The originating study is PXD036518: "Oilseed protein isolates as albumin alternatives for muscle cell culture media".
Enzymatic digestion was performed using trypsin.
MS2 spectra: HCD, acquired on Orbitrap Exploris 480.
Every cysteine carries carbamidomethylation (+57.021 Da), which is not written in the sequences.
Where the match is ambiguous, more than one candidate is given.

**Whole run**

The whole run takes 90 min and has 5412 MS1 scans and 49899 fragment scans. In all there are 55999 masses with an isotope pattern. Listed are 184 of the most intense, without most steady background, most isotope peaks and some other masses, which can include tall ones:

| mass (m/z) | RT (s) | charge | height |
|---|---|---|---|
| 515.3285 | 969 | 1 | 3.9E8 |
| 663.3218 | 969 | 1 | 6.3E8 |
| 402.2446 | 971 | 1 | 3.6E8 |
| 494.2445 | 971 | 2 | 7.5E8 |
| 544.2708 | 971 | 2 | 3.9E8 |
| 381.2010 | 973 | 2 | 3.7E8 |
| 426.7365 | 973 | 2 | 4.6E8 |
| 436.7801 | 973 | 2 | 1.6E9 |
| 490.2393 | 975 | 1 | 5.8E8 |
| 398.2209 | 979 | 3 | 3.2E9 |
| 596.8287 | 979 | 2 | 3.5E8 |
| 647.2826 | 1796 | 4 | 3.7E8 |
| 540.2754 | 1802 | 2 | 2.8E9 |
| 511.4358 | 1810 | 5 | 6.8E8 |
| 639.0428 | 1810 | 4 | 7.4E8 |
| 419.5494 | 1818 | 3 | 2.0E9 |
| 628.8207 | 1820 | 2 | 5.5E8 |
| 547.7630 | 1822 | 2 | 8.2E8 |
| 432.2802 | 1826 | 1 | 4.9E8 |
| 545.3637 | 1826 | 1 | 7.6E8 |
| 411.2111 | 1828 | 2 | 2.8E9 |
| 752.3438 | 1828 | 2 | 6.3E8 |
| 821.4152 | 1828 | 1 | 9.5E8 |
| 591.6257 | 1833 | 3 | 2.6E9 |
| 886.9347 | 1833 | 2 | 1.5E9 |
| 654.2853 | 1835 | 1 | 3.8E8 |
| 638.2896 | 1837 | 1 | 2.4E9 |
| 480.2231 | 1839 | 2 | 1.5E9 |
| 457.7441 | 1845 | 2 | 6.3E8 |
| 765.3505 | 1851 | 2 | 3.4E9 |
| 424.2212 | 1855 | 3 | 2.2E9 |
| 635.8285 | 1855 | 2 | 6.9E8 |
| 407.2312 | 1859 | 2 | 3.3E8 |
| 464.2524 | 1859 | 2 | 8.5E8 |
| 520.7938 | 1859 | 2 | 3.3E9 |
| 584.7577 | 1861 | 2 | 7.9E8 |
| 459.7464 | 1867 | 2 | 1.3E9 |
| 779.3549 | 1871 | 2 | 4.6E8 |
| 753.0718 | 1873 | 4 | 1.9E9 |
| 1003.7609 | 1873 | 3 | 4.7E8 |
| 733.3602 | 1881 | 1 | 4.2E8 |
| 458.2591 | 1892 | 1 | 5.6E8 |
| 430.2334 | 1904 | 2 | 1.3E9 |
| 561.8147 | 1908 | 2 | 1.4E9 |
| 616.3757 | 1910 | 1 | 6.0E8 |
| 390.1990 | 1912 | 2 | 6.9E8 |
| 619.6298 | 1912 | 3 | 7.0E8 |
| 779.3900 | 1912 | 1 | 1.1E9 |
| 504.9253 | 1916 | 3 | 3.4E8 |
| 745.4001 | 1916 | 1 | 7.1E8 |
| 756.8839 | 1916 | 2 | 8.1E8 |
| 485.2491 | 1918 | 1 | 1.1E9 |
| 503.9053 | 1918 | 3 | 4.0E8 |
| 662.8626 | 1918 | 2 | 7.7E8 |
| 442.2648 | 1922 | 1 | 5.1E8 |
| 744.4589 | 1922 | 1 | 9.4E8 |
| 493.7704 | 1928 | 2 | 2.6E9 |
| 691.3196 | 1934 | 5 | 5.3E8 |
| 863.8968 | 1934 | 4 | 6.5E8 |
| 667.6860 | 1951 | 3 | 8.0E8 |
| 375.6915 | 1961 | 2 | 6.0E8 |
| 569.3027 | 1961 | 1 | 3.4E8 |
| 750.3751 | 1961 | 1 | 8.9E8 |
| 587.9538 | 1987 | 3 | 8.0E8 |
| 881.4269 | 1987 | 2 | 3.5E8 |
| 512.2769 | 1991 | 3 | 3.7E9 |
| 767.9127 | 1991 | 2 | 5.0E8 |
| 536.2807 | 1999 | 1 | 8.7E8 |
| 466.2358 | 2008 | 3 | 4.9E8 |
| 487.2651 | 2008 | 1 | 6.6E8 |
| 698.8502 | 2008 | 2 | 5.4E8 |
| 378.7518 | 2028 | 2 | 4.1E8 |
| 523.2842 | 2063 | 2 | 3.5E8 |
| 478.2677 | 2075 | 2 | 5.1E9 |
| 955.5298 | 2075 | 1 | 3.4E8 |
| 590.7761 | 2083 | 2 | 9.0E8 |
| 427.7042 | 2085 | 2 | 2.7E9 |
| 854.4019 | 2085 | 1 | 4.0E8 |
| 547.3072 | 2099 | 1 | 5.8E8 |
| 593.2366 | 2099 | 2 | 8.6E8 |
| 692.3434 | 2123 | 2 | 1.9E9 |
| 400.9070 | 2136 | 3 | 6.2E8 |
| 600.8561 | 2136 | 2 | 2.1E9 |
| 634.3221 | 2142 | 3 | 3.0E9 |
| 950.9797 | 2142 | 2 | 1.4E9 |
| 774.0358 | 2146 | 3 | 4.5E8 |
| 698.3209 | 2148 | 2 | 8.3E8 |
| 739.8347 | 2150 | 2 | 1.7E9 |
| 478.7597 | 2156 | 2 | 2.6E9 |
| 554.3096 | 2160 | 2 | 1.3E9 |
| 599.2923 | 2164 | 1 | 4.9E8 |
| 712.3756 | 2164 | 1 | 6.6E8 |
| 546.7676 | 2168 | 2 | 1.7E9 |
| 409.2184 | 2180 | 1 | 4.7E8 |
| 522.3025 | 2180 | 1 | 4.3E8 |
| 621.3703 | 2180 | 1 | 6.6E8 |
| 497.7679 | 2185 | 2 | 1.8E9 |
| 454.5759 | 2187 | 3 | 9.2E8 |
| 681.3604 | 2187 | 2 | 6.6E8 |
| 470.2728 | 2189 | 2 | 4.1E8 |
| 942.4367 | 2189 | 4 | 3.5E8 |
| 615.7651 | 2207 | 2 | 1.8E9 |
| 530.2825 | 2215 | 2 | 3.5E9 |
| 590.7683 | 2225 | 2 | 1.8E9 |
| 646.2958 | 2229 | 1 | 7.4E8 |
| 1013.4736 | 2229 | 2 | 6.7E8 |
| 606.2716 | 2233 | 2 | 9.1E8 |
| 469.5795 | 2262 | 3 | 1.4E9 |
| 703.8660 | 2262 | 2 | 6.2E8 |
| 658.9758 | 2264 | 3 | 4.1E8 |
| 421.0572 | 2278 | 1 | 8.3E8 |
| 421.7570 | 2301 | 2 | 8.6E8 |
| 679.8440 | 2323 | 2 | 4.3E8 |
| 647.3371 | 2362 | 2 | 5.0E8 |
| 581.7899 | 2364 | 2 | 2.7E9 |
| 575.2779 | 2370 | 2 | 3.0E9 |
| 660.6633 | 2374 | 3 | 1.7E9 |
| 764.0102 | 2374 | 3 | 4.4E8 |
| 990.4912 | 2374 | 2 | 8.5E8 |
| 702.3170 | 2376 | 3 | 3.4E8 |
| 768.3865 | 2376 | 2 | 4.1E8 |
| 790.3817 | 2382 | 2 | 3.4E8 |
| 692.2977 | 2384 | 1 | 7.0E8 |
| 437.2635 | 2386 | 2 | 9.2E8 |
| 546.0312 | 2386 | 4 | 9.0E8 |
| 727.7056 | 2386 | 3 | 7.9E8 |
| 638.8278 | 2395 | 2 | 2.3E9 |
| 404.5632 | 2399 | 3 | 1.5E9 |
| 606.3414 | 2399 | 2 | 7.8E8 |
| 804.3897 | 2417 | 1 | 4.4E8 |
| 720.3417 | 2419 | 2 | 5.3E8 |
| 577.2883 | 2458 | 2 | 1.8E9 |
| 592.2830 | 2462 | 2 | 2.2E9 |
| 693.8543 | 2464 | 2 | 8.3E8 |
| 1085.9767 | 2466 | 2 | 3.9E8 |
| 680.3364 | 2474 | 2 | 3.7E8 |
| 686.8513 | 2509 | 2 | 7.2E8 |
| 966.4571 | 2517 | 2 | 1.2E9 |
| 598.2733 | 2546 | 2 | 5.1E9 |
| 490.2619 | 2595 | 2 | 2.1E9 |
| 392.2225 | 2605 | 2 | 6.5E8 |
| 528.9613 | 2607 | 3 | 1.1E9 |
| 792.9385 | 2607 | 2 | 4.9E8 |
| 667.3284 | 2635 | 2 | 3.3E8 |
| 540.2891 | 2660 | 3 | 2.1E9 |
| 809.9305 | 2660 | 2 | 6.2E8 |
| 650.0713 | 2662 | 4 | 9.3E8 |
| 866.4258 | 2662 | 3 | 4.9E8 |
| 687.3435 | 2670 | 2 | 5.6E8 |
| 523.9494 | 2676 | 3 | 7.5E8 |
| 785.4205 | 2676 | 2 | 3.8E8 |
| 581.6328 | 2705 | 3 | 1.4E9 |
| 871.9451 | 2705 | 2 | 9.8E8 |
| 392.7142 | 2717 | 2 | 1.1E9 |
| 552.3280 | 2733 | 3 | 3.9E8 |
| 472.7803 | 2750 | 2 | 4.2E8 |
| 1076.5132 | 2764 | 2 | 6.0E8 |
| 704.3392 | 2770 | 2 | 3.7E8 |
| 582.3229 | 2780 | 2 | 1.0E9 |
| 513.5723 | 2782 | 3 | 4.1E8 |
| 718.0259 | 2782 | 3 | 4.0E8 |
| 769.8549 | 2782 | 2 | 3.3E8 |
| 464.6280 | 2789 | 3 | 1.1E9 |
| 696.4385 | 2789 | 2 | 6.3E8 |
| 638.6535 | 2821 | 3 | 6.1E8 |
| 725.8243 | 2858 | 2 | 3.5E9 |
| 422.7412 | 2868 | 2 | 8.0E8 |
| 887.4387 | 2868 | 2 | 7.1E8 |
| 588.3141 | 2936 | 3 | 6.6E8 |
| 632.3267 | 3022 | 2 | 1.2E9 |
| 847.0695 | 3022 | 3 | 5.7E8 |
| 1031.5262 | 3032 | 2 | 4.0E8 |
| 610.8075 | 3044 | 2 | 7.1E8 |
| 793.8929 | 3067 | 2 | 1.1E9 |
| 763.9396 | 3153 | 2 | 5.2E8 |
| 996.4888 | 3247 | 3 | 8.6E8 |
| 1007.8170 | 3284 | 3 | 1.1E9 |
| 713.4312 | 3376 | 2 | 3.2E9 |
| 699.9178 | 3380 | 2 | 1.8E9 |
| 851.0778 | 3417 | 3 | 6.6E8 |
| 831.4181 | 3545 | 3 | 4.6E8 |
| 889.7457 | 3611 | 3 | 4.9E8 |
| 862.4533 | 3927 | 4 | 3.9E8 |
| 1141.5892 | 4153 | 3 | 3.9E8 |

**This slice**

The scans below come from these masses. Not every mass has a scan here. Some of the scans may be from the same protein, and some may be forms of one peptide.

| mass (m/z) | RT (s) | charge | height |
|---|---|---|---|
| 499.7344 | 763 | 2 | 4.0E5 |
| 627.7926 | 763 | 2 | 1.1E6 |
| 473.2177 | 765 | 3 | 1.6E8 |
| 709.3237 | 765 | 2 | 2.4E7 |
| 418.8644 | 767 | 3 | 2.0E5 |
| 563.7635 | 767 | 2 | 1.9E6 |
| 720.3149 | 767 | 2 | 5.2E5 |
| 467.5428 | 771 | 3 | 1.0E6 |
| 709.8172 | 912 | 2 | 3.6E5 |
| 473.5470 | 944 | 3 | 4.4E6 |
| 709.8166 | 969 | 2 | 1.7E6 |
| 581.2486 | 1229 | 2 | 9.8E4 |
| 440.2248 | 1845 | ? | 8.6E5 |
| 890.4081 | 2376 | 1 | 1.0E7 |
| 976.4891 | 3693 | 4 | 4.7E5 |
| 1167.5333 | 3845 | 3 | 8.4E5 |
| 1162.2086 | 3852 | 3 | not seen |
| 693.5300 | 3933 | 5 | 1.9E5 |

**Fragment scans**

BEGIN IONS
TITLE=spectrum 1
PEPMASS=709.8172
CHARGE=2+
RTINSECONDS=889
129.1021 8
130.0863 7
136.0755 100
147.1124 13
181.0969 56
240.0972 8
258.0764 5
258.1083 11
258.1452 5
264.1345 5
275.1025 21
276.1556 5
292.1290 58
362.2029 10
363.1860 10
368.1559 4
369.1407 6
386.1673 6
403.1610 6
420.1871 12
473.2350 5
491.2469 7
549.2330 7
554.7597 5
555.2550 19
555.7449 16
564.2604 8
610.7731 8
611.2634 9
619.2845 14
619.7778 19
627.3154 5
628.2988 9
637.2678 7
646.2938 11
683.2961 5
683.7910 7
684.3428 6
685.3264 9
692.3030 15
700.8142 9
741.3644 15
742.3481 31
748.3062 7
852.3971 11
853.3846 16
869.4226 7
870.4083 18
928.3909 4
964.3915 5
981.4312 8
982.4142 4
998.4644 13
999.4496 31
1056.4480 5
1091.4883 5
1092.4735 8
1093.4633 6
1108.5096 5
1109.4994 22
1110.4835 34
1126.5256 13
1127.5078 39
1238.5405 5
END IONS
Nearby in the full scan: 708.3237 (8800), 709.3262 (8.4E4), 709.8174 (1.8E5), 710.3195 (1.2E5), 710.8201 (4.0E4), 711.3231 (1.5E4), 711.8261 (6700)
Likeliest peptide: YQQEQGGHQSQ(+0.98)K
Probability correct: 98%
Lower-ranked matches: none in contention
Interpreted peaks:
129.10	y1-H2O
130.09	y1-NH3
136.08	imm(Y)
147.11	y1
240.10	int(QE-H2O)
258.11	int(QE)
258.15	y2-H2O
264.13	a2
275.10	b2-NH3
276.16	y2
292.13	b2
363.19	y3
368.16	int(QQE-H2O)
386.17	int(QQE)
403.16	b3-NH3
420.19	b3
473.24	y4-H2O
491.25	y4
549.23	b4
555.26	y10-H2O²⁺
555.74	y10-NH3²⁺
564.26	y10²⁺
619.28	y11-H2O²⁺
619.78	y11-NH3²⁺
628.30	y5
685.33	y6
700.81	precursor-H2O²⁺
742.35	y7
852.40	y8-H2O
853.38	y8-NH3
870.41	y8
928.39	b8
981.43	y9-H2O
982.41	y9-NH3
999.45	y9
1056.45	b9
1109.50	y10-H2O
1110.48	y10-NH3
1127.51	y10
1238.54	y11-NH3

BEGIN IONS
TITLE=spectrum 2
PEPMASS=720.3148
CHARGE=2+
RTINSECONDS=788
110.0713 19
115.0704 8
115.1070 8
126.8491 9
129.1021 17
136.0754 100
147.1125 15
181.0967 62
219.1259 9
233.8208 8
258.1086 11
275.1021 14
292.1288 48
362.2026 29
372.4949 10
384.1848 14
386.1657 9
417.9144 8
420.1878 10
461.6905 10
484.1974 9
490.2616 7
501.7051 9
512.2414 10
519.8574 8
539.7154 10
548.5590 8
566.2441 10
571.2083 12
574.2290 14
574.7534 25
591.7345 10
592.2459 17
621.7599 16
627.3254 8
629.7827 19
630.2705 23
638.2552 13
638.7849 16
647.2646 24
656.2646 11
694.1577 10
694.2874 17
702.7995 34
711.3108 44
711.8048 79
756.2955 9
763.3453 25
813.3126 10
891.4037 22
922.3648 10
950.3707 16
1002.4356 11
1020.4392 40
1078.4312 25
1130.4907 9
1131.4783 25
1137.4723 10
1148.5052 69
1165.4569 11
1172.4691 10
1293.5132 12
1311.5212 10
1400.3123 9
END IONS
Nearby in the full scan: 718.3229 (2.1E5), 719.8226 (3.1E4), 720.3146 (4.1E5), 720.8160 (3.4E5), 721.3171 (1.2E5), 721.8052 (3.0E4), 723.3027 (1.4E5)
Against scan 1, this peptide measures about 21.00 Da heavier. Shared peaks include scan 1's b2, b3 and y1. Moved by the same mass, divided by the ion's charge: that scan's y9 to 1020.44, y10 to 1148.51, y10²⁺ to 574.75.
Likeliest peptide: YQQEQGGHQSQK, carrying a sodium ion in place of a proton (+21.982 Da) at an undetermined site
Probability correct: 90%
Lower-ranked matches: none in contention
Interpreted peaks:
110.07	imm(H)
129.10	y1-H2O
136.08	imm(Y)
147.11	y1
275.10	b2-NH3
292.13	b2
362.20	y3
420.19	b3
490.26	y4
539.72	b9²⁺
566.24	y10-NH3²⁺
571.21	b4
574.23	b10-H2O²⁺
574.75	y10²⁺
627.33	y5
629.78	y11-H2O²⁺
630.27	y11-NH3²⁺
638.26	b11-H2O²⁺
638.78	y11²⁺
647.26	b11²⁺
711.31	precursor-H2O²⁺
711.80	precursor-NH3²⁺
756.30	b6
813.31	b7
950.37	b8
1002.44	y9-H2O
1020.44	y9
1078.43	b9
1130.49	y10-H2O
1131.48	y10-NH3
1137.47	a10
1148.51	y10
1165.46	b10
1293.51	b11

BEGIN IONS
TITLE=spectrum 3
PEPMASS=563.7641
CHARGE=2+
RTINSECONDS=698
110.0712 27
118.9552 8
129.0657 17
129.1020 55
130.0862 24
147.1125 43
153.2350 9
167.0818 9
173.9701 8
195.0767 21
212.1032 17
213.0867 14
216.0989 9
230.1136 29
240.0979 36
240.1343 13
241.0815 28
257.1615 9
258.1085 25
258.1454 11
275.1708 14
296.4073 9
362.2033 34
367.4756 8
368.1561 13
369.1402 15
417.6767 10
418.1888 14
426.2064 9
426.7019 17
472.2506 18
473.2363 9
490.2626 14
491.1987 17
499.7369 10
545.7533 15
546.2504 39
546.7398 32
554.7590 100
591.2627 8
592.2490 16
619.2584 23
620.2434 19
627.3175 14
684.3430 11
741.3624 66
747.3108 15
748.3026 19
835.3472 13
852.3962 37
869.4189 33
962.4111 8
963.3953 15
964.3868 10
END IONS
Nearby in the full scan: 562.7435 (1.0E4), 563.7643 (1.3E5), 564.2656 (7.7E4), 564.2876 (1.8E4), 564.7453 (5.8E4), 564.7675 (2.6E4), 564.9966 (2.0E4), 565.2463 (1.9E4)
Relative to scan 2, this peptide measures about 313.10 Da lighter. The two peak together, so the shorter may have broken off the longer in the ion source. The peaks in common include that scan's y1, y3, y4 and y5. Moved by the same mass: that scan's b4 to 258.11 (b2 here).
Likeliest peptide: QEQGGHQSQK
Probability correct: 99%
Lower-ranked matches: none in contention
Interpreted peaks:
110.07	imm(H)
129.10	y1-H2O
130.09	y1-NH3
147.11	y1
216.10	int(QS)
230.11	a2
240.10	b2-H2O
241.08	b2-NH3
257.16	y2-H2O
258.11	b2
258.15	y2-NH3
275.17	y2
362.20	y3
368.16	b3-H2O
369.14	b3-NH3
417.68	b8-H2O²⁺
426.21	y8-H2O²⁺
426.70	y8-NH3²⁺
472.25	y4-H2O
473.24	y4-NH3
490.26	y4
499.74	y9²⁺
554.76	precursor-H2O²⁺
619.26	b6-H2O
620.24	b6-NH3
627.32	y5
684.34	y6
741.36	y7
747.31	b7-H2O
748.30	b7-NH3
852.40	y8-NH3
869.42	y8
962.41	b9-H2O
963.40	b9-NH3

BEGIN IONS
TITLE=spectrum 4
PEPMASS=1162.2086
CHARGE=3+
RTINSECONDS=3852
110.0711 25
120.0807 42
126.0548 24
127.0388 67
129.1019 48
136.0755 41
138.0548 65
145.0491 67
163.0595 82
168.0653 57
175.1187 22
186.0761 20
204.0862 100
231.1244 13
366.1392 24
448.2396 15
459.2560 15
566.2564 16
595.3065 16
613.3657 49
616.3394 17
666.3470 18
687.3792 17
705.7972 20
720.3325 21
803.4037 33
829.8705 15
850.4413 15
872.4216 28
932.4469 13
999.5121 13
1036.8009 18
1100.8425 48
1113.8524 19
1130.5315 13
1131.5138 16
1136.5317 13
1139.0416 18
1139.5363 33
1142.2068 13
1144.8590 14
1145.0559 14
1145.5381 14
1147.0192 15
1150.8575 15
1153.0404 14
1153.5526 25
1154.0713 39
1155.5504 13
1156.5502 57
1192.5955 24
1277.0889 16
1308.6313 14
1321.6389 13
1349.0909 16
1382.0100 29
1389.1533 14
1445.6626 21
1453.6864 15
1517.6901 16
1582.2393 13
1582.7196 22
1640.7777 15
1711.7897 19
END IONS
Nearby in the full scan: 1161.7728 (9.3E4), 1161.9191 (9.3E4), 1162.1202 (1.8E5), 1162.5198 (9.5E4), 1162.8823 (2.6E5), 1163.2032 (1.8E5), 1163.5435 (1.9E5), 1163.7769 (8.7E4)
Likeliest peptide: GKHQQEEENEGGSILSGFTLEFLEHAFSVDK and a sodium ion in place of a proton (+21.982 Da), position not fixed by the fragments
Probability correct: 40%
Lower-ranked matches: anything else (60%)
Interpreted peaks:
110.07	imm(H)
120.08	imm(F)
129.10	y1-H2O
448.24	y4
595.31	y5
666.35	y6
803.40	y7
829.87	b15²⁺
932.45	y8
1147.02	b21²⁺
1192.60	y10
1277.09	b23²⁺
1321.64	y11
1389.15	y25²⁺
1445.66	b26²⁺
1517.69	y27²⁺

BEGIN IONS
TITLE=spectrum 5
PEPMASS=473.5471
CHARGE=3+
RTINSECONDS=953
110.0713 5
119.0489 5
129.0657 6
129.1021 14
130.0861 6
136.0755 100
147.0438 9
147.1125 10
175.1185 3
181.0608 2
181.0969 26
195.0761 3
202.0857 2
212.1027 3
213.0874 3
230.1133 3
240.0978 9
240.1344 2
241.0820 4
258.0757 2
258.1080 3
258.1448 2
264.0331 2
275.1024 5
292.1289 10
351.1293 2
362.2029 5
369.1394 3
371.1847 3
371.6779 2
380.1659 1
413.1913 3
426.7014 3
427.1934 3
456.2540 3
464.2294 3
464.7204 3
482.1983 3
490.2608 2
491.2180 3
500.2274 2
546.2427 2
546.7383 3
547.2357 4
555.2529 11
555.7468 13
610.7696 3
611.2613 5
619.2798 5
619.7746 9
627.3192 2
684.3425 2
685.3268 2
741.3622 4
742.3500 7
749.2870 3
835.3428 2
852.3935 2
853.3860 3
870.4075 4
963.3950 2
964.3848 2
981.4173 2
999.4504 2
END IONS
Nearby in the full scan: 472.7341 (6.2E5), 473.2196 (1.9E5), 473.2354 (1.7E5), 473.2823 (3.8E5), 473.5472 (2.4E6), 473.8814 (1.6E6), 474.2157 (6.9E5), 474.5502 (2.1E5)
The same neutral mass as scan 1, in a different charge state. A modification may sit on another residue here, which would move the fragments between the two sites. Recurring here: scan 1's b2, y1, y8 and y9.
Likeliest peptide: YQQEQ(+0.98)GGHQSQK
Probability correct: 90%
Lower-ranked matches: none in contention
Interpreted peaks:
110.07	imm(H)
129.10	y1-H2O
130.09	y1-NH3
136.08	imm(Y)
147.11	y1
230.11	int(QE-CO)
240.10	int(QE-H2O)
258.11	int(QE)
258.14	y2-NH3
275.10	b2-NH3
292.13	b2
362.20	y3
371.18	y7²⁺
380.17	int(GGHQ)
426.70	y8-H2O²⁺
427.19	y8-NH3²⁺
490.26	y4
491.22	y9-H2O²⁺
500.23	y9²⁺
555.25	y10-H2O²⁺
555.75	y10-NH3²⁺
619.28	y11-H2O²⁺
619.77	y11-NH3²⁺
627.32	y5
684.34	y6
741.36	y7
852.39	y8-H2O
853.39	y8-NH3
870.41	y8
999.45	y9

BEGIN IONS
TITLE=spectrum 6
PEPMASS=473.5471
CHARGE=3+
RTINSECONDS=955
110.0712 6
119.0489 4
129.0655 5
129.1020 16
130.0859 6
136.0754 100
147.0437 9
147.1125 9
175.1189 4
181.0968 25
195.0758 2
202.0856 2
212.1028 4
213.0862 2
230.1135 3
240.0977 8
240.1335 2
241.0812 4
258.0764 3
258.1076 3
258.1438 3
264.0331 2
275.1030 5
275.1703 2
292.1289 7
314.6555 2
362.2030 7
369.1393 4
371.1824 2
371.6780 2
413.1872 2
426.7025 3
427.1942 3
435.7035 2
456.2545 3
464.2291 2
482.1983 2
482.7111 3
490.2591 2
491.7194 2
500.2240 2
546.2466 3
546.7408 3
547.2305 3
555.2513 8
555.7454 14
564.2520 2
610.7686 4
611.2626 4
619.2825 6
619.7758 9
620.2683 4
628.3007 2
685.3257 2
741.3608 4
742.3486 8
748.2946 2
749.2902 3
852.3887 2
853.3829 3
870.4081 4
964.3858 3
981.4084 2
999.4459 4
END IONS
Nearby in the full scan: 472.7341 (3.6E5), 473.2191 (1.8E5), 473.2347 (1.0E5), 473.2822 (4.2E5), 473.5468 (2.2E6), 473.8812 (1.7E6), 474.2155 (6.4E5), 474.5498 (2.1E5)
The same precursor as scan 5 and at about the same time. A modification may sit on another residue here, which would move the fragments between the two sites. The peaks in common include scan 5's b2, y1, y3, y8, y9 and y9²⁺.
Likeliest peptide: YQQEQGGHQ(+0.98)SQK
Probability correct: 80%
Lower-ranked matches: anything else (20%)
Interpreted peaks:
110.07	imm(H)
129.10	y1-H2O
130.09	y1-NH3
136.08	imm(Y)
147.11	y1
230.11	int(QE-CO)
240.10	int(QE-H2O)
258.11	int(QE)
258.14	y2-NH3
275.10	b2-NH3
275.17	y2
292.13	b2
314.66	y5²⁺
362.20	y3
371.68	y7²⁺
426.70	y8-H2O²⁺
427.19	y8-NH3²⁺
435.70	y8²⁺
482.20	int(HQ(+0.98)SQ)
491.72	y9-NH3²⁺
500.22	y9²⁺
555.25	y10-H2O²⁺
555.75	y10-NH3²⁺
564.25	y10²⁺
619.28	y11-H2O²⁺
619.78	y11-NH3²⁺
628.30	y5
685.33	y6
742.35	y7
852.39	y8-H2O
853.38	y8-NH3
870.41	y8
999.45	y9

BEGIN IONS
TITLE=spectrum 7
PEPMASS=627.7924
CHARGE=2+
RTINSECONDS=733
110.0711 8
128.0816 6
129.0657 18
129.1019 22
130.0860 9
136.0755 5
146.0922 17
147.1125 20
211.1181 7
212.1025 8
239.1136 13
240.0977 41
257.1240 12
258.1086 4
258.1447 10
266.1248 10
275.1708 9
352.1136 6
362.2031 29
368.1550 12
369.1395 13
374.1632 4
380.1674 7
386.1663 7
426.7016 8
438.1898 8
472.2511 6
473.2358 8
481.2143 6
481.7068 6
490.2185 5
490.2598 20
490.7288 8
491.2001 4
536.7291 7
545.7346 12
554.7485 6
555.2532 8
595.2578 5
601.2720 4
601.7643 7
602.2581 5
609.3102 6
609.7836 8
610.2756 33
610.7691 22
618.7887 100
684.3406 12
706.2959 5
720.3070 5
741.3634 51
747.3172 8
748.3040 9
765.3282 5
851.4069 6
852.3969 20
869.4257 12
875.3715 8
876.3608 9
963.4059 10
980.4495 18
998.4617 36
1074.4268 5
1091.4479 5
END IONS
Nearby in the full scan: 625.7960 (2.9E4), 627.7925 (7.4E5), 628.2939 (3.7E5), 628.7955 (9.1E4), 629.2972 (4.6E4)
Relative to scan 3, this peptide measures about 128.06 Da heavier. The peaks in common include that scan's y1, y2, y3, y4, y6, y7 and y8. Moved by the same mass: that scan's b2 to 386.17 (b3 here).
Likeliest peptide: QQEQGGHQSQK
Probability correct: 99%
Lower-ranked matches: none in contention
Interpreted peaks:
110.07	imm(H)
129.10	y1-H2O
130.09	y1-NH3
147.11	y1
239.11	b2-H2O
240.10	b2-NH3
257.12	b2
258.11	int(QE)
258.14	y2-NH3
266.12	int(HQ)
275.17	y2
362.20	y3
368.16	b3-H2O
369.14	b3-NH3
374.16	b7-H2O²⁺
380.17	int(QGGH)
386.17	b3
426.70	y8-NH3²⁺
438.19	b8-H2O²⁺
472.25	y4-H2O
473.24	y4-NH3
481.21	int(HQSQ)
481.71	b9-H2O²⁺
490.26	y4
490.73	y9-H2O²⁺
545.73	b10-H2O²⁺
555.25	y10-NH3²⁺
609.31	y5-H2O
618.79	precursor-H2O²⁺
684.34	y6
741.36	y7
747.32	b7-H2O
748.30	b7-NH3
765.33	b7
851.41	y8-H2O
852.40	y8-NH3
869.43	y8
875.37	b8-H2O
876.36	b8-NH3
980.45	y9-H2O
998.46	y9
1091.45	b10-NH3

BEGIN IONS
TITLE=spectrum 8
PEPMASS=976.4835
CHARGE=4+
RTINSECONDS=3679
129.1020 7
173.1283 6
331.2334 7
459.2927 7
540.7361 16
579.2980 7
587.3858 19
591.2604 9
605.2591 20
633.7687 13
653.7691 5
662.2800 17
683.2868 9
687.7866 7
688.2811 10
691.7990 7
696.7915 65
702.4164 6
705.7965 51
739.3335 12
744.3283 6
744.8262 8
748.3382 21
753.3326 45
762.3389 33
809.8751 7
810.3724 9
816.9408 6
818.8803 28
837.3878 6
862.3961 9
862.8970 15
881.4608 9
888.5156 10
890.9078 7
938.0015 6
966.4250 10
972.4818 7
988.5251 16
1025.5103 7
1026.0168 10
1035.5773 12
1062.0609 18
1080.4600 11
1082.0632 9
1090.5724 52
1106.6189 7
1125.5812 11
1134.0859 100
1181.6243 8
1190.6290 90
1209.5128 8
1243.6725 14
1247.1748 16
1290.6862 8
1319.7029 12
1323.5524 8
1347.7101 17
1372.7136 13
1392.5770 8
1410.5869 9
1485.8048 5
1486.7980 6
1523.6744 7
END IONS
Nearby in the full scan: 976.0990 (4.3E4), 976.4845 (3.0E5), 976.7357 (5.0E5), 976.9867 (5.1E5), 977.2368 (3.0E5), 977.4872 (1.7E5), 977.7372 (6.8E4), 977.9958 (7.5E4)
Likeliest peptide: GKHQQEEENEGGSILSGFTLEFLEHAFSVDKQIAK
Probability correct: 99%
Lower-ranked matches: none in contention
Interpreted peaks:
129.10	y1-H2O
331.23	y3
459.29	y4
540.74	b9²⁺
579.30	b5
587.39	y5
605.26	b10²⁺
633.77	b11²⁺
653.77	b12-NH3²⁺
662.28	b12²⁺
696.79	b13-H2O²⁺
702.42	y6
705.80	b13²⁺
753.33	b14-H2O²⁺
762.34	b14²⁺
809.88	b15-H2O²⁺
810.37	b15-NH3²⁺
816.94	y14²⁺
818.88	b15²⁺
837.39	b7
862.40	b16²⁺
862.90	b16²⁺+i
881.46	y15²⁺
888.52	y8
890.91	b17²⁺
938.00	y16²⁺
966.43	b8
988.53	y17²⁺
1035.58	y9
1062.06	y18²⁺
1080.46	b9
1082.06	y19-NH3²⁺
1090.57	y19²⁺
1106.62	y10
1125.58	y20-NH3²⁺
1134.09	y20²⁺
1181.62	y21-H2O²⁺
1190.63	y21²⁺
1209.51	b10
1243.67	y11
1247.17	y22²⁺
1290.69	y23²⁺
1323.55	b12
1347.71	y25²⁺
1372.71	y12
1392.58	b13-H2O
1410.59	b13
1485.80	y13
1486.80	y13+i
1523.67	b14

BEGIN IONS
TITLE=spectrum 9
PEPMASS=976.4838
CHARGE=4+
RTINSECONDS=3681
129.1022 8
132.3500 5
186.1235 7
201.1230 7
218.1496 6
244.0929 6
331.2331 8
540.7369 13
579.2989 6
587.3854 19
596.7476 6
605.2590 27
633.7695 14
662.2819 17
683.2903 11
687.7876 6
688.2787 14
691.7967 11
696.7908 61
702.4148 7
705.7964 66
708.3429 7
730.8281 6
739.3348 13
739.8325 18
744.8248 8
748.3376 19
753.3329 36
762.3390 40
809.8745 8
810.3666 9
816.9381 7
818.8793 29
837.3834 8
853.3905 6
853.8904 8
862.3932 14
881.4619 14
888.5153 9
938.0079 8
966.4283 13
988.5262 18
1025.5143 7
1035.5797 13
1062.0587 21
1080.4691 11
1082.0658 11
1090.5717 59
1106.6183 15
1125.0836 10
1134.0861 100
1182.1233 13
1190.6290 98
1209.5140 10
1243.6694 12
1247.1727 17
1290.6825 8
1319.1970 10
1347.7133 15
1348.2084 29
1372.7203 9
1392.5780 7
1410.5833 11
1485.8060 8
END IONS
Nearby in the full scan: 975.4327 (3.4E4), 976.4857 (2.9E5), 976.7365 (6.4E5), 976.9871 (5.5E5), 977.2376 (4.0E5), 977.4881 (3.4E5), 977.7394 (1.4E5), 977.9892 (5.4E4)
Same precursor as scan 8 and at about the same time. Recurring here: scan 8's y17²⁺, y18²⁺, y19²⁺, y20²⁺, y21²⁺, y22²⁺, y23²⁺ and y25²⁺.
Likeliest peptide: GKHQQEEENEGGSILSGFTLEFLEHAFSVDKQIAK
Probability correct: 99%
Lower-ranked matches: none in contention
Interpreted peaks:
129.10	y1-H2O
186.12	b2
201.12	y2-NH3
218.15	y2
244.09	int(EN)
331.23	y3
540.74	b9²⁺
579.30	b5
587.39	y5
596.75	b10-NH3²⁺
605.26	b10²⁺
633.77	b11²⁺
662.28	b12²⁺
696.79	b13-H2O²⁺
702.41	y6
705.80	b13²⁺
708.34	b6
753.33	b14-H2O²⁺
762.34	b14²⁺
809.87	b15-H2O²⁺
810.37	b15-NH3²⁺
816.94	y14²⁺
818.88	b15²⁺
837.38	b7
853.39	b16-H2O²⁺
853.89	b16-NH3²⁺
862.39	b16²⁺
881.46	y15²⁺
888.52	y8
938.01	y16²⁺
966.43	b8
988.53	y17²⁺
1035.58	y9
1062.06	y18²⁺
1080.47	b9
1082.07	y19-NH3²⁺
1090.57	y19²⁺
1106.62	y10
1125.08	y20-H2O²⁺
1134.09	y20²⁺
1182.12	y21-NH3²⁺
1190.63	y21²⁺
1209.51	b10
1243.67	y11
1247.17	y22²⁺
1290.68	y23²⁺
1319.20	y24²⁺
1347.71	y25²⁺
1348.21	y25²⁺+i
1372.72	y12
1392.58	b13-H2O
1410.58	b13
1485.81	y13

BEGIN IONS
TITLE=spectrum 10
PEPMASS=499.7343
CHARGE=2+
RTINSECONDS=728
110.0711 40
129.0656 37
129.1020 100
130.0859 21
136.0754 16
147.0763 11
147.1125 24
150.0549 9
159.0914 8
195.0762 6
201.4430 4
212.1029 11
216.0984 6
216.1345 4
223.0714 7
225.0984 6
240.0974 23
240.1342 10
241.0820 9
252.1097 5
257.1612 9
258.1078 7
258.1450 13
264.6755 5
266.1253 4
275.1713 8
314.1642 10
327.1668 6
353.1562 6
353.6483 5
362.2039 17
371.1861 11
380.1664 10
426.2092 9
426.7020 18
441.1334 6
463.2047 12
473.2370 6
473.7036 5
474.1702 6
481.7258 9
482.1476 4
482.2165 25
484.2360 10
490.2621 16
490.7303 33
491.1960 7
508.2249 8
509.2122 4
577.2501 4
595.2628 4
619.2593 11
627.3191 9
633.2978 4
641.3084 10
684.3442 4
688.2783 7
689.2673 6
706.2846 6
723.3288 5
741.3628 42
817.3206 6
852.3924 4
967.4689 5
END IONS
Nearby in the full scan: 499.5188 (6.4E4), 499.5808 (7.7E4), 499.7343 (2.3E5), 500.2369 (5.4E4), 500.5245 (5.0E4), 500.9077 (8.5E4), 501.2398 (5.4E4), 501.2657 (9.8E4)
Against scan 3, this peptide measures about 128.06 Da lighter. Recurring here: scan 3's y1, y2, y3, y4, y5, y6 and y7.
Likeliest peptide: EQGGHQSQK
Probability correct: 99%
Lower-ranked matches: none in contention
Interpreted peaks:
110.07	imm(H)
129.10	y1-H2O
130.09	y1-NH3
147.11	y1
216.10	int(QS)
240.10	b2-H2O
241.08	b2-NH3
252.11	int(GGH)
257.16	y2-H2O
258.11	b2
258.15	y2-NH3
266.13	int(HQ)
275.17	y2
314.16	y5²⁺
353.16	int(HQS)
353.65	b7-H2O²⁺
362.20	y3
371.19	y7²⁺
380.17	int(QGGH)
426.21	y8-H2O²⁺
426.70	y8-NH3²⁺
473.24	y4-NH3
490.26	y4
490.73	precursor-H2O²⁺
491.20	b5-H2O
509.21	b5
619.26	b6-H2O
627.32	y5
684.34	y6
706.28	b7-H2O
741.36	y7
852.39	y8-NH3

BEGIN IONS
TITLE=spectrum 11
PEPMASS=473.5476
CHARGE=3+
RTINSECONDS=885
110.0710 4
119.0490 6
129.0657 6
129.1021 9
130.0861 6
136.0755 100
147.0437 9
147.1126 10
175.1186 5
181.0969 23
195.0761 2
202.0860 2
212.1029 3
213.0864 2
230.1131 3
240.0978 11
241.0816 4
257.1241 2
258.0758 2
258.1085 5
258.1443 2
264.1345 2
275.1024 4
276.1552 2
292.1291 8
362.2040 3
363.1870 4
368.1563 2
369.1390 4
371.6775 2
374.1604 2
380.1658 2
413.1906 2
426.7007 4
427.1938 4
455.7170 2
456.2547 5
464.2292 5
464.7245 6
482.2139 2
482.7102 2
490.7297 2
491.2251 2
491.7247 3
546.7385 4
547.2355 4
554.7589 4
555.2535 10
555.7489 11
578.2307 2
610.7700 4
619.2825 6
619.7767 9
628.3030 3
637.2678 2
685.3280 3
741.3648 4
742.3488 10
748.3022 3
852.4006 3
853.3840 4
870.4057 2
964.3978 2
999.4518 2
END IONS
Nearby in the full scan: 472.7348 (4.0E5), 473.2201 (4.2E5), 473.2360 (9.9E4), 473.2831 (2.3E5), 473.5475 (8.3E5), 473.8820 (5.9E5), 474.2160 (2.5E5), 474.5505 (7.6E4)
The same neutral mass as scan 1, at another charge and at about the same time. Recurring here: that scan's y1, y2, y3, y5, y6, y7, y8 and y9.
Likeliest peptide: YQQEQGGHQSQ(+0.98)K
Probability correct: 95%
Lower-ranked matches: none in contention
Interpreted peaks:
110.07	imm(H)
129.10	y1-H2O
130.09	y1-NH3
136.08	imm(Y)
147.11	y1
230.11	int(QE-CO)
240.10	int(QE-H2O)
257.12	int(QQ)
258.11	int(QE)
258.14	y2-H2O
264.13	a2
275.10	b2-NH3
276.16	y2
292.13	b2
363.19	y3
371.68	y7²⁺
380.17	int(QGGH)
426.70	y8-H2O²⁺
427.19	y8-NH3²⁺
491.23	y9-H2O²⁺
491.72	y9-H2O²⁺+i
555.25	y10-H2O²⁺
555.75	y10-NH3²⁺
619.28	y11-H2O²⁺
619.78	y11-NH3²⁺
628.30	y5
685.33	y6
742.35	y7
852.40	y8-H2O
853.38	y8-NH3
870.41	y8
999.45	y9

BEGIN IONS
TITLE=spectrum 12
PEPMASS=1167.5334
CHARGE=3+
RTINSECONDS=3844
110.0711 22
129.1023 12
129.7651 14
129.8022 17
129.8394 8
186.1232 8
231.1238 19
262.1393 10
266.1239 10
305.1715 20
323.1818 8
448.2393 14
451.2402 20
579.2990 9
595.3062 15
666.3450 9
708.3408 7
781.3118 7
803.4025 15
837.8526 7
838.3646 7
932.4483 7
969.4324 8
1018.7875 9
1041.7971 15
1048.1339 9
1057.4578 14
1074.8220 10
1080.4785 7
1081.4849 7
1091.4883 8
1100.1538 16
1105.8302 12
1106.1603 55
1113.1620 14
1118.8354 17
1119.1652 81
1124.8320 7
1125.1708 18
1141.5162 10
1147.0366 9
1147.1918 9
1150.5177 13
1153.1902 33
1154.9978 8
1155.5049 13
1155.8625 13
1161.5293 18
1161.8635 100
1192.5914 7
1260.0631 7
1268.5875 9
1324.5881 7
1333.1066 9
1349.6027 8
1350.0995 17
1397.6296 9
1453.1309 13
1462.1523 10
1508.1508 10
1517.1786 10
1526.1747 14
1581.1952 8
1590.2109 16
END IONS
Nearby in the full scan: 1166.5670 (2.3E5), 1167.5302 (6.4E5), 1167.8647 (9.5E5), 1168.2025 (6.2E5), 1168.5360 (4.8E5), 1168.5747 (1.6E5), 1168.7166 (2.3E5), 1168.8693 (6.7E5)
Likeliest peptide: not identified

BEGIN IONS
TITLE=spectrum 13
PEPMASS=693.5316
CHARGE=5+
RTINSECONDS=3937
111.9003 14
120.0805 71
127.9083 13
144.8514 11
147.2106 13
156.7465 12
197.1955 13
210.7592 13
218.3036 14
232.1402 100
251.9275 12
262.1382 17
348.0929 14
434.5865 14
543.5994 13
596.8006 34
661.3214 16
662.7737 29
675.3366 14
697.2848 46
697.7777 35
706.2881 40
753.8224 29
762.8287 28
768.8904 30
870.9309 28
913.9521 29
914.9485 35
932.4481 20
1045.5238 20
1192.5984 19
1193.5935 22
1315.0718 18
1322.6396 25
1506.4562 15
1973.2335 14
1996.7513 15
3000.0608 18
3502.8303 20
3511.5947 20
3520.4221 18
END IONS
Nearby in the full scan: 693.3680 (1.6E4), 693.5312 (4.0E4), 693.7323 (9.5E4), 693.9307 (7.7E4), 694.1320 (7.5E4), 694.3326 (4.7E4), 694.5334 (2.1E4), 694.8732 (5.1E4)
Likeliest peptide: GKHQQEEEN(+0.98)EGGSILSGFTLEFLEHAFSVDK
Probability correct: 50%
Lower-ranked matches: GKHQ(+0.98)QEEENEGGSILSGFTLEFLEHAFSVDK (20%); GKHQQ(+0.98)EEENEGGSILSGFTLEFLEHAFSVDK (15%); anything else (15%)
Interpreted peaks (first sequence):
120.08	imm(F)
262.14	y2
596.80	y10²⁺
661.32	y11²⁺
662.77	b12²⁺
697.28	b13-H2O²⁺
697.78	b13-NH3²⁺
706.29	b13²⁺
753.82	b14-H2O²⁺
762.83	b14²⁺
913.95	y16²⁺
932.45	y8
1045.52	y9
1192.60	y10
1193.59	y10+i

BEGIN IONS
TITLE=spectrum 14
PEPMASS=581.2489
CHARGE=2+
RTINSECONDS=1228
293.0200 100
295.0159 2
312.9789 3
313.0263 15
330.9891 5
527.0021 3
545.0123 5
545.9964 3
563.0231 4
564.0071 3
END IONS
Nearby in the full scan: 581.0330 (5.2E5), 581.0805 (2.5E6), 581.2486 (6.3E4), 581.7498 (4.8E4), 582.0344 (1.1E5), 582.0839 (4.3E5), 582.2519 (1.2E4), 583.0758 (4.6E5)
Likeliest peptide: no confident match

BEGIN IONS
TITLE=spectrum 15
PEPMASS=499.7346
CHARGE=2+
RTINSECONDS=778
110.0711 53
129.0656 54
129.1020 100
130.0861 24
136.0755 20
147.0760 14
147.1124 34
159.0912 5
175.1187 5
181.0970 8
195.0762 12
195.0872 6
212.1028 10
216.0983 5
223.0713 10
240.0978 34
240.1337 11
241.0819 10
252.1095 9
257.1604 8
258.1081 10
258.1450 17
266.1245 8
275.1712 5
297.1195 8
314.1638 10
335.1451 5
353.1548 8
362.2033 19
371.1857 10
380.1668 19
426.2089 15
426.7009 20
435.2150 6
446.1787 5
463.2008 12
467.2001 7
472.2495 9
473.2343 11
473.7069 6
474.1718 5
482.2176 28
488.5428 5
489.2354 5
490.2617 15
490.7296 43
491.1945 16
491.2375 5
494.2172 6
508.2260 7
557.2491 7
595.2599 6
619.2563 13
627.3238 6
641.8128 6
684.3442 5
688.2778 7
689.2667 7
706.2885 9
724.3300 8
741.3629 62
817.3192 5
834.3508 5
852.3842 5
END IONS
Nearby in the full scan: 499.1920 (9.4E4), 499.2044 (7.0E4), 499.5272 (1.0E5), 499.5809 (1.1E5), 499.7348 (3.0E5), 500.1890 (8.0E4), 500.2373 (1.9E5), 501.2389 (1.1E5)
The same precursor as scan 10. Recurring here: scan 10's y2, y3, y4, y5, y5²⁺, y6, y7 and y7²⁺.
Likeliest peptide: EQGGHQSQK
Probability correct: 99%
Lower-ranked matches: none in contention
Interpreted peaks:
110.07	imm(H)
129.10	y1-H2O
130.09	y1-NH3
147.11	y1
195.09	int(GH)
216.10	int(QS)
240.10	b2-H2O
241.08	b2-NH3
252.11	int(GGH)
257.16	y2-H2O
258.11	b2
258.15	y2-NH3
266.12	int(HQ)
275.17	y2
297.12	b3-H2O
314.16	y5²⁺
335.15	int(HQS-H2O)
353.15	int(HQS)
362.20	y3
371.19	y7²⁺
380.17	int(QGGH)
426.21	y8-H2O²⁺
426.70	y8-NH3²⁺
435.22	y8²⁺
472.25	y4-H2O
473.23	y4-NH3
490.26	y4
490.73	precursor-H2O²⁺
491.19	b5-H2O
619.26	b6-H2O
627.32	y5
684.34	y6
706.29	b7-H2O
724.33	y7-NH3
741.36	y7
834.35	b8-H2O

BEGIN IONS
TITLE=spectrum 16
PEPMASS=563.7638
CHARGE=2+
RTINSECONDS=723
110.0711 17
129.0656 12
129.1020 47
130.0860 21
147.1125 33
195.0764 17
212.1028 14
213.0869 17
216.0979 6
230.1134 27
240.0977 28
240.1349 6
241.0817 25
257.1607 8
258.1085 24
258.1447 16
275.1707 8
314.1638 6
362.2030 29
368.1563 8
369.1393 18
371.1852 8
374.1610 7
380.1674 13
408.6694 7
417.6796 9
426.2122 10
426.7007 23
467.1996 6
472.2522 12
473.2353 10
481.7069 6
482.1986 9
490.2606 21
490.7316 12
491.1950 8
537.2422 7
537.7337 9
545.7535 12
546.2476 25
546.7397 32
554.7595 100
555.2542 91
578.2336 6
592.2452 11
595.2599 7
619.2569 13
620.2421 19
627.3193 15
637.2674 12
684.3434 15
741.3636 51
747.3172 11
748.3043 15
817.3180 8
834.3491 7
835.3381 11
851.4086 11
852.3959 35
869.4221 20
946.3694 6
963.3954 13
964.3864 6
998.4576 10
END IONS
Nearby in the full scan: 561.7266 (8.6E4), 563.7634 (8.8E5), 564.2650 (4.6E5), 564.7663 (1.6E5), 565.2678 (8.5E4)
Same precursor as scan 3 and at about the same time. Shared peaks include scan 3's y1, y2, y3, y4, y5, y6, y7 and y8.
Likeliest peptide: QEQGGHQSQK
Probability correct: 99%
Lower-ranked matches: none in contention
Interpreted peaks:
110.07	imm(H)
129.10	y1-H2O
130.09	y1-NH3
147.11	y1
216.10	int(QS)
230.11	a2
240.10	b2-H2O
241.08	b2-NH3
257.16	y2-H2O
258.11	b2
258.14	y2-NH3
275.17	y2
314.16	y5²⁺
362.20	y3
368.16	b3-H2O
369.14	b3-NH3
371.19	y7²⁺
374.16	b7-H2O²⁺
380.17	int(QGGH)
417.68	b8-H2O²⁺
426.21	y8-H2O²⁺
426.70	y8-NH3²⁺
472.25	y4-H2O
473.24	y4-NH3
481.71	b9-H2O²⁺
482.20	b5-H2O
490.26	y4
490.73	y9-H2O²⁺
554.76	precursor-H2O²⁺
555.25	precursor-NH3²⁺
619.26	b6-H2O
620.24	b6-NH3
627.32	y5
637.27	b6
684.34	y6
741.36	y7
747.32	b7-H2O
748.30	b7-NH3
834.35	b8-H2O
835.34	b8-NH3
851.41	y8-H2O
852.40	y8-NH3
869.42	y8
963.40	b9-NH3
998.46	y9

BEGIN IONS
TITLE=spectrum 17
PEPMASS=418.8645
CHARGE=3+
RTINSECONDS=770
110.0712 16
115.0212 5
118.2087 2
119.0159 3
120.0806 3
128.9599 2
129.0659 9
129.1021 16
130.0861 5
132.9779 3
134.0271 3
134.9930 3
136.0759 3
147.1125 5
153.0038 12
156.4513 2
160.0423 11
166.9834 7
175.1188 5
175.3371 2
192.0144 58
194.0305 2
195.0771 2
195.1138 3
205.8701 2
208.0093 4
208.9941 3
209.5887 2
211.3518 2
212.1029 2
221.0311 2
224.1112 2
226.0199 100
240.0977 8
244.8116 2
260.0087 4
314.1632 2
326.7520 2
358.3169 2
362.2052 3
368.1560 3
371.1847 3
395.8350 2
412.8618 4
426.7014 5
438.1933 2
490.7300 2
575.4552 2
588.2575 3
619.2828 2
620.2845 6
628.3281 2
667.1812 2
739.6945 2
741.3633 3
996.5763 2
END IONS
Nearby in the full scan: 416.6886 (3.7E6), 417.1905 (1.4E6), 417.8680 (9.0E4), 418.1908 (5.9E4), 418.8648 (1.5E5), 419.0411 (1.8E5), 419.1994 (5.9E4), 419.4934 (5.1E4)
The same neutral mass as scan 7, at another charge. The peaks in common include that scan's y1, y3 and y7.
Likeliest peptide: QQEQGGHQSQK
Probability correct: 80%
Lower-ranked matches: anything else (20%)
Interpreted peaks:
110.07	imm(H)
129.10	y1-H2O
130.09	y1-NH3
147.11	y1
240.10	b2-NH3
314.16	y5²⁺
362.21	y3
368.16	b3-H2O
371.18	y7²⁺
412.86	precursor-H2O³⁺
426.70	y8-NH3²⁺
438.19	b8-H2O²⁺
490.73	y9-H2O²⁺
741.36	y7

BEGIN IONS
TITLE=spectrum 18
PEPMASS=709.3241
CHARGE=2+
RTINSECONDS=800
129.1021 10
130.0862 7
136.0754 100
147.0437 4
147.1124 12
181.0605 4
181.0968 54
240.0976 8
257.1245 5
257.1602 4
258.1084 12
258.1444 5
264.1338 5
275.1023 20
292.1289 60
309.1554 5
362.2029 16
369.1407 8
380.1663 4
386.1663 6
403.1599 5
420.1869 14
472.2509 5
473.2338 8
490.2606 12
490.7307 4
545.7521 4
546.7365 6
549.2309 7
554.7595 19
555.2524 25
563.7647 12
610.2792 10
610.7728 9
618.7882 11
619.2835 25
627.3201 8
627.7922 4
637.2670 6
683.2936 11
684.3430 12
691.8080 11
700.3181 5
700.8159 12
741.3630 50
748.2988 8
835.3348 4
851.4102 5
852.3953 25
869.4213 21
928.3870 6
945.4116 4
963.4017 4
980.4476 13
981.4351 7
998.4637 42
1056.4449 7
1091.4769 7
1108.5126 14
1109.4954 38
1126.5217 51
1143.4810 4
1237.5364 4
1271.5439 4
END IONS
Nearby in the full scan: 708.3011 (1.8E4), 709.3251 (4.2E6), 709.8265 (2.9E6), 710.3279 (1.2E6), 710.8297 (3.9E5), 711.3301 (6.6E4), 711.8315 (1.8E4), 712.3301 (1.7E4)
Relative to scan 5, this peptide measures about 0.99 Da lighter. The peaks in common include that scan's b2, y1, y3, y4, y5, y6 and y7. Moved by the same mass: scan 5's y8 to 869.42, y9 to 998.46.
Likeliest peptide: YQQEQGGHQSQK
Probability correct: 99%
Lower-ranked matches: none in contention
Interpreted peaks:
129.10	y1-H2O
130.09	y1-NH3
136.08	imm(Y)
147.11	y1
240.10	int(QE-H2O)
257.12	int(QQ)
257.16	y2-H2O
258.11	int(QE)
258.14	y2-NH3
264.13	a2
275.10	b2-NH3
292.13	b2
362.20	y3
380.17	int(QGGH)
386.17	int(QQE)
403.16	b3-NH3
420.19	b3
472.25	y4-H2O
473.23	y4-NH3
490.26	y4
490.73	y9-H2O²⁺
549.23	b4
554.76	y10-H2O²⁺
555.25	y10-NH3²⁺
563.76	y10²⁺
618.79	y11-H2O²⁺
619.28	y11-NH3²⁺
627.32	y5
627.79	y11²⁺
684.34	y6
700.32	precursor-H2O²⁺
700.82	precursor-NH3²⁺
741.36	y7
851.41	y8-H2O
852.40	y8-NH3
869.42	y8
928.39	b8
980.45	y9-H2O
981.44	y9-NH3
998.46	y9
1056.44	b9
1108.51	y10-H2O
1109.50	y10-NH3
1126.52	y10
1143.48	b10
1271.54	b11

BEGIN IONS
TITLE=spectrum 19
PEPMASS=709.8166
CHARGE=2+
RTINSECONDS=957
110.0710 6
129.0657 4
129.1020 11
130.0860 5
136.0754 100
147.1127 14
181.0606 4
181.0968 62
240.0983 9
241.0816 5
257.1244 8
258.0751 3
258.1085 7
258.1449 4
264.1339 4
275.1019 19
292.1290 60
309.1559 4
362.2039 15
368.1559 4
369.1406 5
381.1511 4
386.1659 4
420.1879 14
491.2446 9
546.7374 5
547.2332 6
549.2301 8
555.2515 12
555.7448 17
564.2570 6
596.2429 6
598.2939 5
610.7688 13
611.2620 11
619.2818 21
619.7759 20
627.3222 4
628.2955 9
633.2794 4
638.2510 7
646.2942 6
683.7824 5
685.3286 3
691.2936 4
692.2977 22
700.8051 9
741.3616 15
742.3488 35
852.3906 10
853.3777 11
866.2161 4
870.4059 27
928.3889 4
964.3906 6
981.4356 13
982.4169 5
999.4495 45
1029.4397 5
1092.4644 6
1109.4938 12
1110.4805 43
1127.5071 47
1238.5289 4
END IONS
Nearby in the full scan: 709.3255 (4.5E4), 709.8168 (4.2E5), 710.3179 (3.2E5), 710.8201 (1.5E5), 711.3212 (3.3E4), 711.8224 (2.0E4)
The same neutral mass as scan 5, in a different charge state and at about the same time. A modification may sit on another residue here, which would move the fragments between the two sites. Shared peaks include that scan's b2, y1, y3, y8 and y9.
Likeliest peptide: YQQEQGGHQ(+0.98)SQK
Probability correct: 95%
Lower-ranked matches: none in contention
Interpreted peaks:
110.07	imm(H)
129.10	y1-H2O
130.09	y1-NH3
136.08	imm(Y)
147.11	y1
240.10	int(QE-H2O)
257.12	int(QQ)
258.11	int(QE)
258.14	y2-NH3
264.13	a2
275.10	b2-NH3
292.13	b2
362.20	y3
368.16	int(QQE-H2O)
381.15	int(GGHQ(+0.98))
386.17	int(QQE)
420.19	b3
491.24	y4
549.23	b4
555.25	y10-H2O²⁺
555.74	y10-NH3²⁺
564.26	y10²⁺
619.28	y11-H2O²⁺
619.78	y11-NH3²⁺
685.33	y6
742.35	y7
852.39	y8-H2O
853.38	y8-NH3
870.41	y8
928.39	b8
981.44	y9-H2O
982.42	y9-NH3
999.45	y9
1109.49	y10-H2O
1110.48	y10-NH3
1127.51	y10
1238.53	y11-NH3

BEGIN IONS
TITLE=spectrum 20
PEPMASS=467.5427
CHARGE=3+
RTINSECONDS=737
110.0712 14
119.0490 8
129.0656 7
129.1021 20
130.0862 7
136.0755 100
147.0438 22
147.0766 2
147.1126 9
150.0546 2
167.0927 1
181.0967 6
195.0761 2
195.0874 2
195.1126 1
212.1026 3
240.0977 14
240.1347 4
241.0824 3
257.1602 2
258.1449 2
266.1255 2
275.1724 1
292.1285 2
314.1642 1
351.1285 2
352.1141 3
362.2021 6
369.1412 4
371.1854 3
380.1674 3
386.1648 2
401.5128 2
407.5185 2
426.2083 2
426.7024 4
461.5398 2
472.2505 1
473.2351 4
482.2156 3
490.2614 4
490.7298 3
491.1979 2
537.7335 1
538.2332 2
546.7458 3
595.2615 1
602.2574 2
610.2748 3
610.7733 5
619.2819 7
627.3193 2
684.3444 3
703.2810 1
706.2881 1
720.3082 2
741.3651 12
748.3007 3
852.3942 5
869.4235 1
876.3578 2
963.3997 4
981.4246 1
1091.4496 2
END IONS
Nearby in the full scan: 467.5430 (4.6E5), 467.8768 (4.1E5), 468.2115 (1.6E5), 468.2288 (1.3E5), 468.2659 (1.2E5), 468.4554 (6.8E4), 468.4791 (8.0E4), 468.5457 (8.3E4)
Relative to scan 18, this peptide measures about 17.03 Da lighter. Shared peaks include scan 18's b2, y1, y3, y4, y5, y6 and y7. Shifted by that mass, divided by the ion's charge: that scan's y8 to 852.39, y11²⁺ to 619.28.
Likeliest peptide: YQQEQ(-17.03)GGHQSQK
Probability correct: 60%
Lower-ranked matches: YQQ(-17.03)EQGGHQSQK (15%); anything else (25%)
Interpreted peaks (first sequence):
110.07	imm(H)
129.10	y1-H2O
130.09	y1-NH3
136.08	imm(Y)
147.11	y1
167.09	int(GH-CO)
195.09	int(GH)
241.08	int(EQ(-17.03))
257.16	y2-H2O
258.14	y2-NH3
266.13	int(HQ)
275.17	y2
292.13	b2
314.16	y5²⁺
351.13	int(QEQ(-17.03)-H2O)
362.20	y3
369.14	int(QEQ(-17.03))
371.19	y7²⁺
380.17	int(GGHQ)
386.16	int(QQE)
426.70	y8²⁺
461.54	precursor-H2O³⁺
472.25	y4-H2O
473.24	y4-NH3
482.22	y9-H2O²⁺
490.26	y4
610.27	y11-H2O²⁺
610.77	y11-NH3²⁺
619.28	y11²⁺
627.32	y5
684.34	y6
741.37	y7
852.39	y8

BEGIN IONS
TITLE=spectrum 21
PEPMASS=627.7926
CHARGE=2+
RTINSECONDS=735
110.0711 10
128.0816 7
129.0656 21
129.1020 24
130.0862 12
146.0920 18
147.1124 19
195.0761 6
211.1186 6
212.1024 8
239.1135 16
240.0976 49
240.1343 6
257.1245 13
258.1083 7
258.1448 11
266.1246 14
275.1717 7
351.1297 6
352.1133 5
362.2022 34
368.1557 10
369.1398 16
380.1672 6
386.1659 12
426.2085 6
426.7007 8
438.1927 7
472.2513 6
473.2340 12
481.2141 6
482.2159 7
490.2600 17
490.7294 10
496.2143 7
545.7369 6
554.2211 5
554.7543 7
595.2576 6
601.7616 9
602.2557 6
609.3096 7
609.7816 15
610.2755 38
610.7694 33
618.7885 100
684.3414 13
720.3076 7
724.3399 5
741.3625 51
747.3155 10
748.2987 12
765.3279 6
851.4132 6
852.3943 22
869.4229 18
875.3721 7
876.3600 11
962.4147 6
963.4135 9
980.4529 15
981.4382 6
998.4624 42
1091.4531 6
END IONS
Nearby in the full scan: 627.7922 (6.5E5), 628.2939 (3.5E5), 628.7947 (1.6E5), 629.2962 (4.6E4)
The same precursor as scan 7 and at about the same time. Recurring here: scan 7's y1, y2, y3, y4, y6, y7, y8 and y9.
Likeliest peptide: QQEQGGHQSQK
Probability correct: 99%
Lower-ranked matches: none in contention
Interpreted peaks:
110.07	imm(H)
129.10	y1-H2O
130.09	y1-NH3
147.11	y1
239.11	b2-H2O
240.10	b2-NH3
257.12	b2
258.11	int(QE)
258.14	y2-NH3
266.12	int(HQ)
275.17	y2
362.20	y3
368.16	b3-H2O
369.14	b3-NH3
380.17	int(QGGH)
386.17	b3
426.21	y8-H2O²⁺
426.70	y8-NH3²⁺
438.19	b8-H2O²⁺
472.25	y4-H2O
473.23	y4-NH3
481.21	int(HQSQ)
490.26	y4
490.73	y9-H2O²⁺
496.21	b4-H2O
545.74	b10-H2O²⁺
554.22	b5-NH3
554.75	y10-H2O²⁺
609.31	y5-H2O
618.79	precursor-H2O²⁺
684.34	y6
724.34	y7-NH3
741.36	y7
747.32	b7-H2O
748.30	b7-NH3
765.33	b7
851.41	y8-H2O
852.39	y8-NH3
869.42	y8
875.37	b8-H2O
876.36	b8-NH3
962.41	b9-H2O
980.45	y9-H2O
981.44	y9-NH3
998.46	y9
1091.45	b10-NH3

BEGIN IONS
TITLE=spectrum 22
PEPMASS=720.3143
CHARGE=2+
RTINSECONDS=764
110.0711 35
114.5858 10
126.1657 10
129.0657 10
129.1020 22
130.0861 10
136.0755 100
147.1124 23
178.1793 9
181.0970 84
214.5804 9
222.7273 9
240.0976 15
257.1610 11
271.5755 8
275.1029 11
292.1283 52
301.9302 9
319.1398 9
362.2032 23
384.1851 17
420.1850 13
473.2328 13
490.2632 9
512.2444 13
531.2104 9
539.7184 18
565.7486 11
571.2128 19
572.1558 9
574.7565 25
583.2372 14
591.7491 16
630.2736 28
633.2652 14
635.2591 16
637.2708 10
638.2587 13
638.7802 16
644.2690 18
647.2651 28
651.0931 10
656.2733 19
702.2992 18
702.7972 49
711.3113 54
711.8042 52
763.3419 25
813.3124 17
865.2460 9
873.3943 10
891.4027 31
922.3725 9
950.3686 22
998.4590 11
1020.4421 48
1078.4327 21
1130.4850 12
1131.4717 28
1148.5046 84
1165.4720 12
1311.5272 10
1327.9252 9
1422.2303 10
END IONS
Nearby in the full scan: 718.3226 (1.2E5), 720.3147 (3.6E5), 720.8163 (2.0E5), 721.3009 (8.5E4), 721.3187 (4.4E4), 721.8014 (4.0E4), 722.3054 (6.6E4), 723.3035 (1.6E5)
The same precursor as scan 2 and at about the same time. Recurring here: scan 2's b11²⁺, y1, y3, y4, y9, y10, y10²⁺ and y11²⁺.
Likeliest peptide: YQQEQGGHQSQK with a sodium ion in place of a proton (+21.982 Da) (unlocalised)
Probability correct: 90%
Lower-ranked matches: none in contention
Interpreted peaks:
110.07	imm(H)
129.10	y1-H2O
130.09	y1-NH3
136.08	imm(Y)
147.11	y1
257.16	y2-H2O
275.10	b2-NH3
292.13	b2
362.20	y3
420.19	b3
473.23	y4-NH3
490.26	y4
531.21	b9-NH3²⁺
539.72	b9²⁺
565.75	y10-H2O²⁺
571.21	b4
574.76	y10²⁺
583.24	b10²⁺
630.27	y11-NH3²⁺
638.26	b11-H2O²⁺
638.78	y11²⁺
647.27	b11²⁺
711.31	precursor-H2O²⁺
711.80	precursor-NH3²⁺
813.31	b7
922.37	a8
950.37	b8
1020.44	y9
1078.43	b9
1130.49	y10-H2O
1131.47	y10-NH3
1148.50	y10
1165.47	b10

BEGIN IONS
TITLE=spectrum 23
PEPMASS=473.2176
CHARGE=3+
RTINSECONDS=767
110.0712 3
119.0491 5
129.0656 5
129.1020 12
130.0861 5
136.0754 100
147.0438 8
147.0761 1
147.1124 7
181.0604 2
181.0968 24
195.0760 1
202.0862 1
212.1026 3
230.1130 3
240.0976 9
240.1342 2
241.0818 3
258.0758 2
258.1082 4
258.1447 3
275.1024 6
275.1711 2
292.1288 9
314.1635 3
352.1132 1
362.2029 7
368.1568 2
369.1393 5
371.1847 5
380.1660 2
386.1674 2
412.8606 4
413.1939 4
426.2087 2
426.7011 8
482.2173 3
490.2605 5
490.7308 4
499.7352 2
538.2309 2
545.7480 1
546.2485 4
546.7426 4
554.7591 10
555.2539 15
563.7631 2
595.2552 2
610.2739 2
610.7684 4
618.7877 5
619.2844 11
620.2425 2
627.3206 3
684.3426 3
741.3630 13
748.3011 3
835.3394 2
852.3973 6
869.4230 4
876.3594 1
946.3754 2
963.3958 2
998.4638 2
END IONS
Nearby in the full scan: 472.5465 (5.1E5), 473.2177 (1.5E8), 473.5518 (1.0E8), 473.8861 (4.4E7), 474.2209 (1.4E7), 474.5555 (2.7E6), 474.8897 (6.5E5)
The same neutral mass as scan 18, at another charge. Shared peaks include that scan's y3, y4, y5, y6, y7, y8, y9 and y10²⁺.
Likeliest peptide: YQQEQGGHQSQK
Probability correct: 99%
Lower-ranked matches: none in contention
Interpreted peaks:
110.07	imm(H)
129.10	y1-H2O
130.09	y1-NH3
136.08	imm(Y)
147.11	y1
230.11	int(QE-CO)
240.10	int(QE-H2O)
258.11	int(QE)
258.14	y2-NH3
275.10	b2-NH3
275.17	y2
292.13	b2
314.16	y5²⁺
362.20	y3
368.16	int(QQE-H2O)
371.18	y7²⁺
380.17	int(QGGH)
386.17	int(QQE)
426.21	y8-H2O²⁺
426.70	y8-NH3²⁺
490.26	y4
490.73	y9-H2O²⁺
499.74	y9²⁺
554.76	y10-H2O²⁺
555.25	y10-NH3²⁺
563.76	y10²⁺
618.79	y11-H2O²⁺
619.28	y11-NH3²⁺
627.32	y5
684.34	y6
741.36	y7
852.40	y8-NH3
869.42	y8
998.46	y9

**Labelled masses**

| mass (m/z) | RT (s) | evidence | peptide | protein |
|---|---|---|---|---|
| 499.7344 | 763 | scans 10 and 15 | EQGGHQSQK | GY1 |
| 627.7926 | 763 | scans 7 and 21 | QQEQGGHQSQK | GY1 |
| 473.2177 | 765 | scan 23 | YQQEQGGHQSQK | GY1 |
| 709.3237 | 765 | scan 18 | YQQEQGGHQSQK | GY1 |
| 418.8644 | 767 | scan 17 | QQEQGGHQSQK (uncertain) | GY1, if the peptide is right |
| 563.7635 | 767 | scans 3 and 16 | QEQGGHQSQK | GY1 |
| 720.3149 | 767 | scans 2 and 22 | YQQEQGGHQSQK plus a sodium ion in place of a proton (+21.982 Da), site not determined | GY1 |
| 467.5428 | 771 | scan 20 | YQQEQ(-17.03)GGHQSQK (uncertain) | GY1, if the peptide is right |
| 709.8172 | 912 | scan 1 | YQQEQGGHQSQ(+0.98)K | GY1 |
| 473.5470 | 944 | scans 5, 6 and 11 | YQQEQGGHQSQ(+0.98)K | GY1 |
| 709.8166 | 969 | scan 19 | YQQEQGGHQ(+0.98)SQK | GY1 |
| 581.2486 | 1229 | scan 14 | no label | - |
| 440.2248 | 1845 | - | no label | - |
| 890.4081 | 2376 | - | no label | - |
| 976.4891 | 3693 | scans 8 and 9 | GKHQQEEENEGGSILSGFTLEFLEHAFSVDKQIAK | GY1 |
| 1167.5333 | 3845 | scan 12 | no label | - |
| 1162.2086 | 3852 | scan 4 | GKHQQEEENEGGSILSGFTLEFLEHAFSVDK with a sodium ion in place of a proton (+21.982 Da) (unlocalised) (only a guess) | GY1, if the peptide is right |
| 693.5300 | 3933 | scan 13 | GKHQQEEEN(+0.98)EGGSILSGFTLEFLEHAFSVDK (site uncertain) | GY1 |

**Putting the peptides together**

- Scans 1, 2, 3, 5, 7, 8, 9, 10, 11, 13, 15, 16, 18, 19, 21, 22 and 23: 6 peptides of Glycinin G1 (GY1, P04776). These scans cover residues 195-241 of its 495 residues. Scans 4, 6, 17 and 20 may belong here too.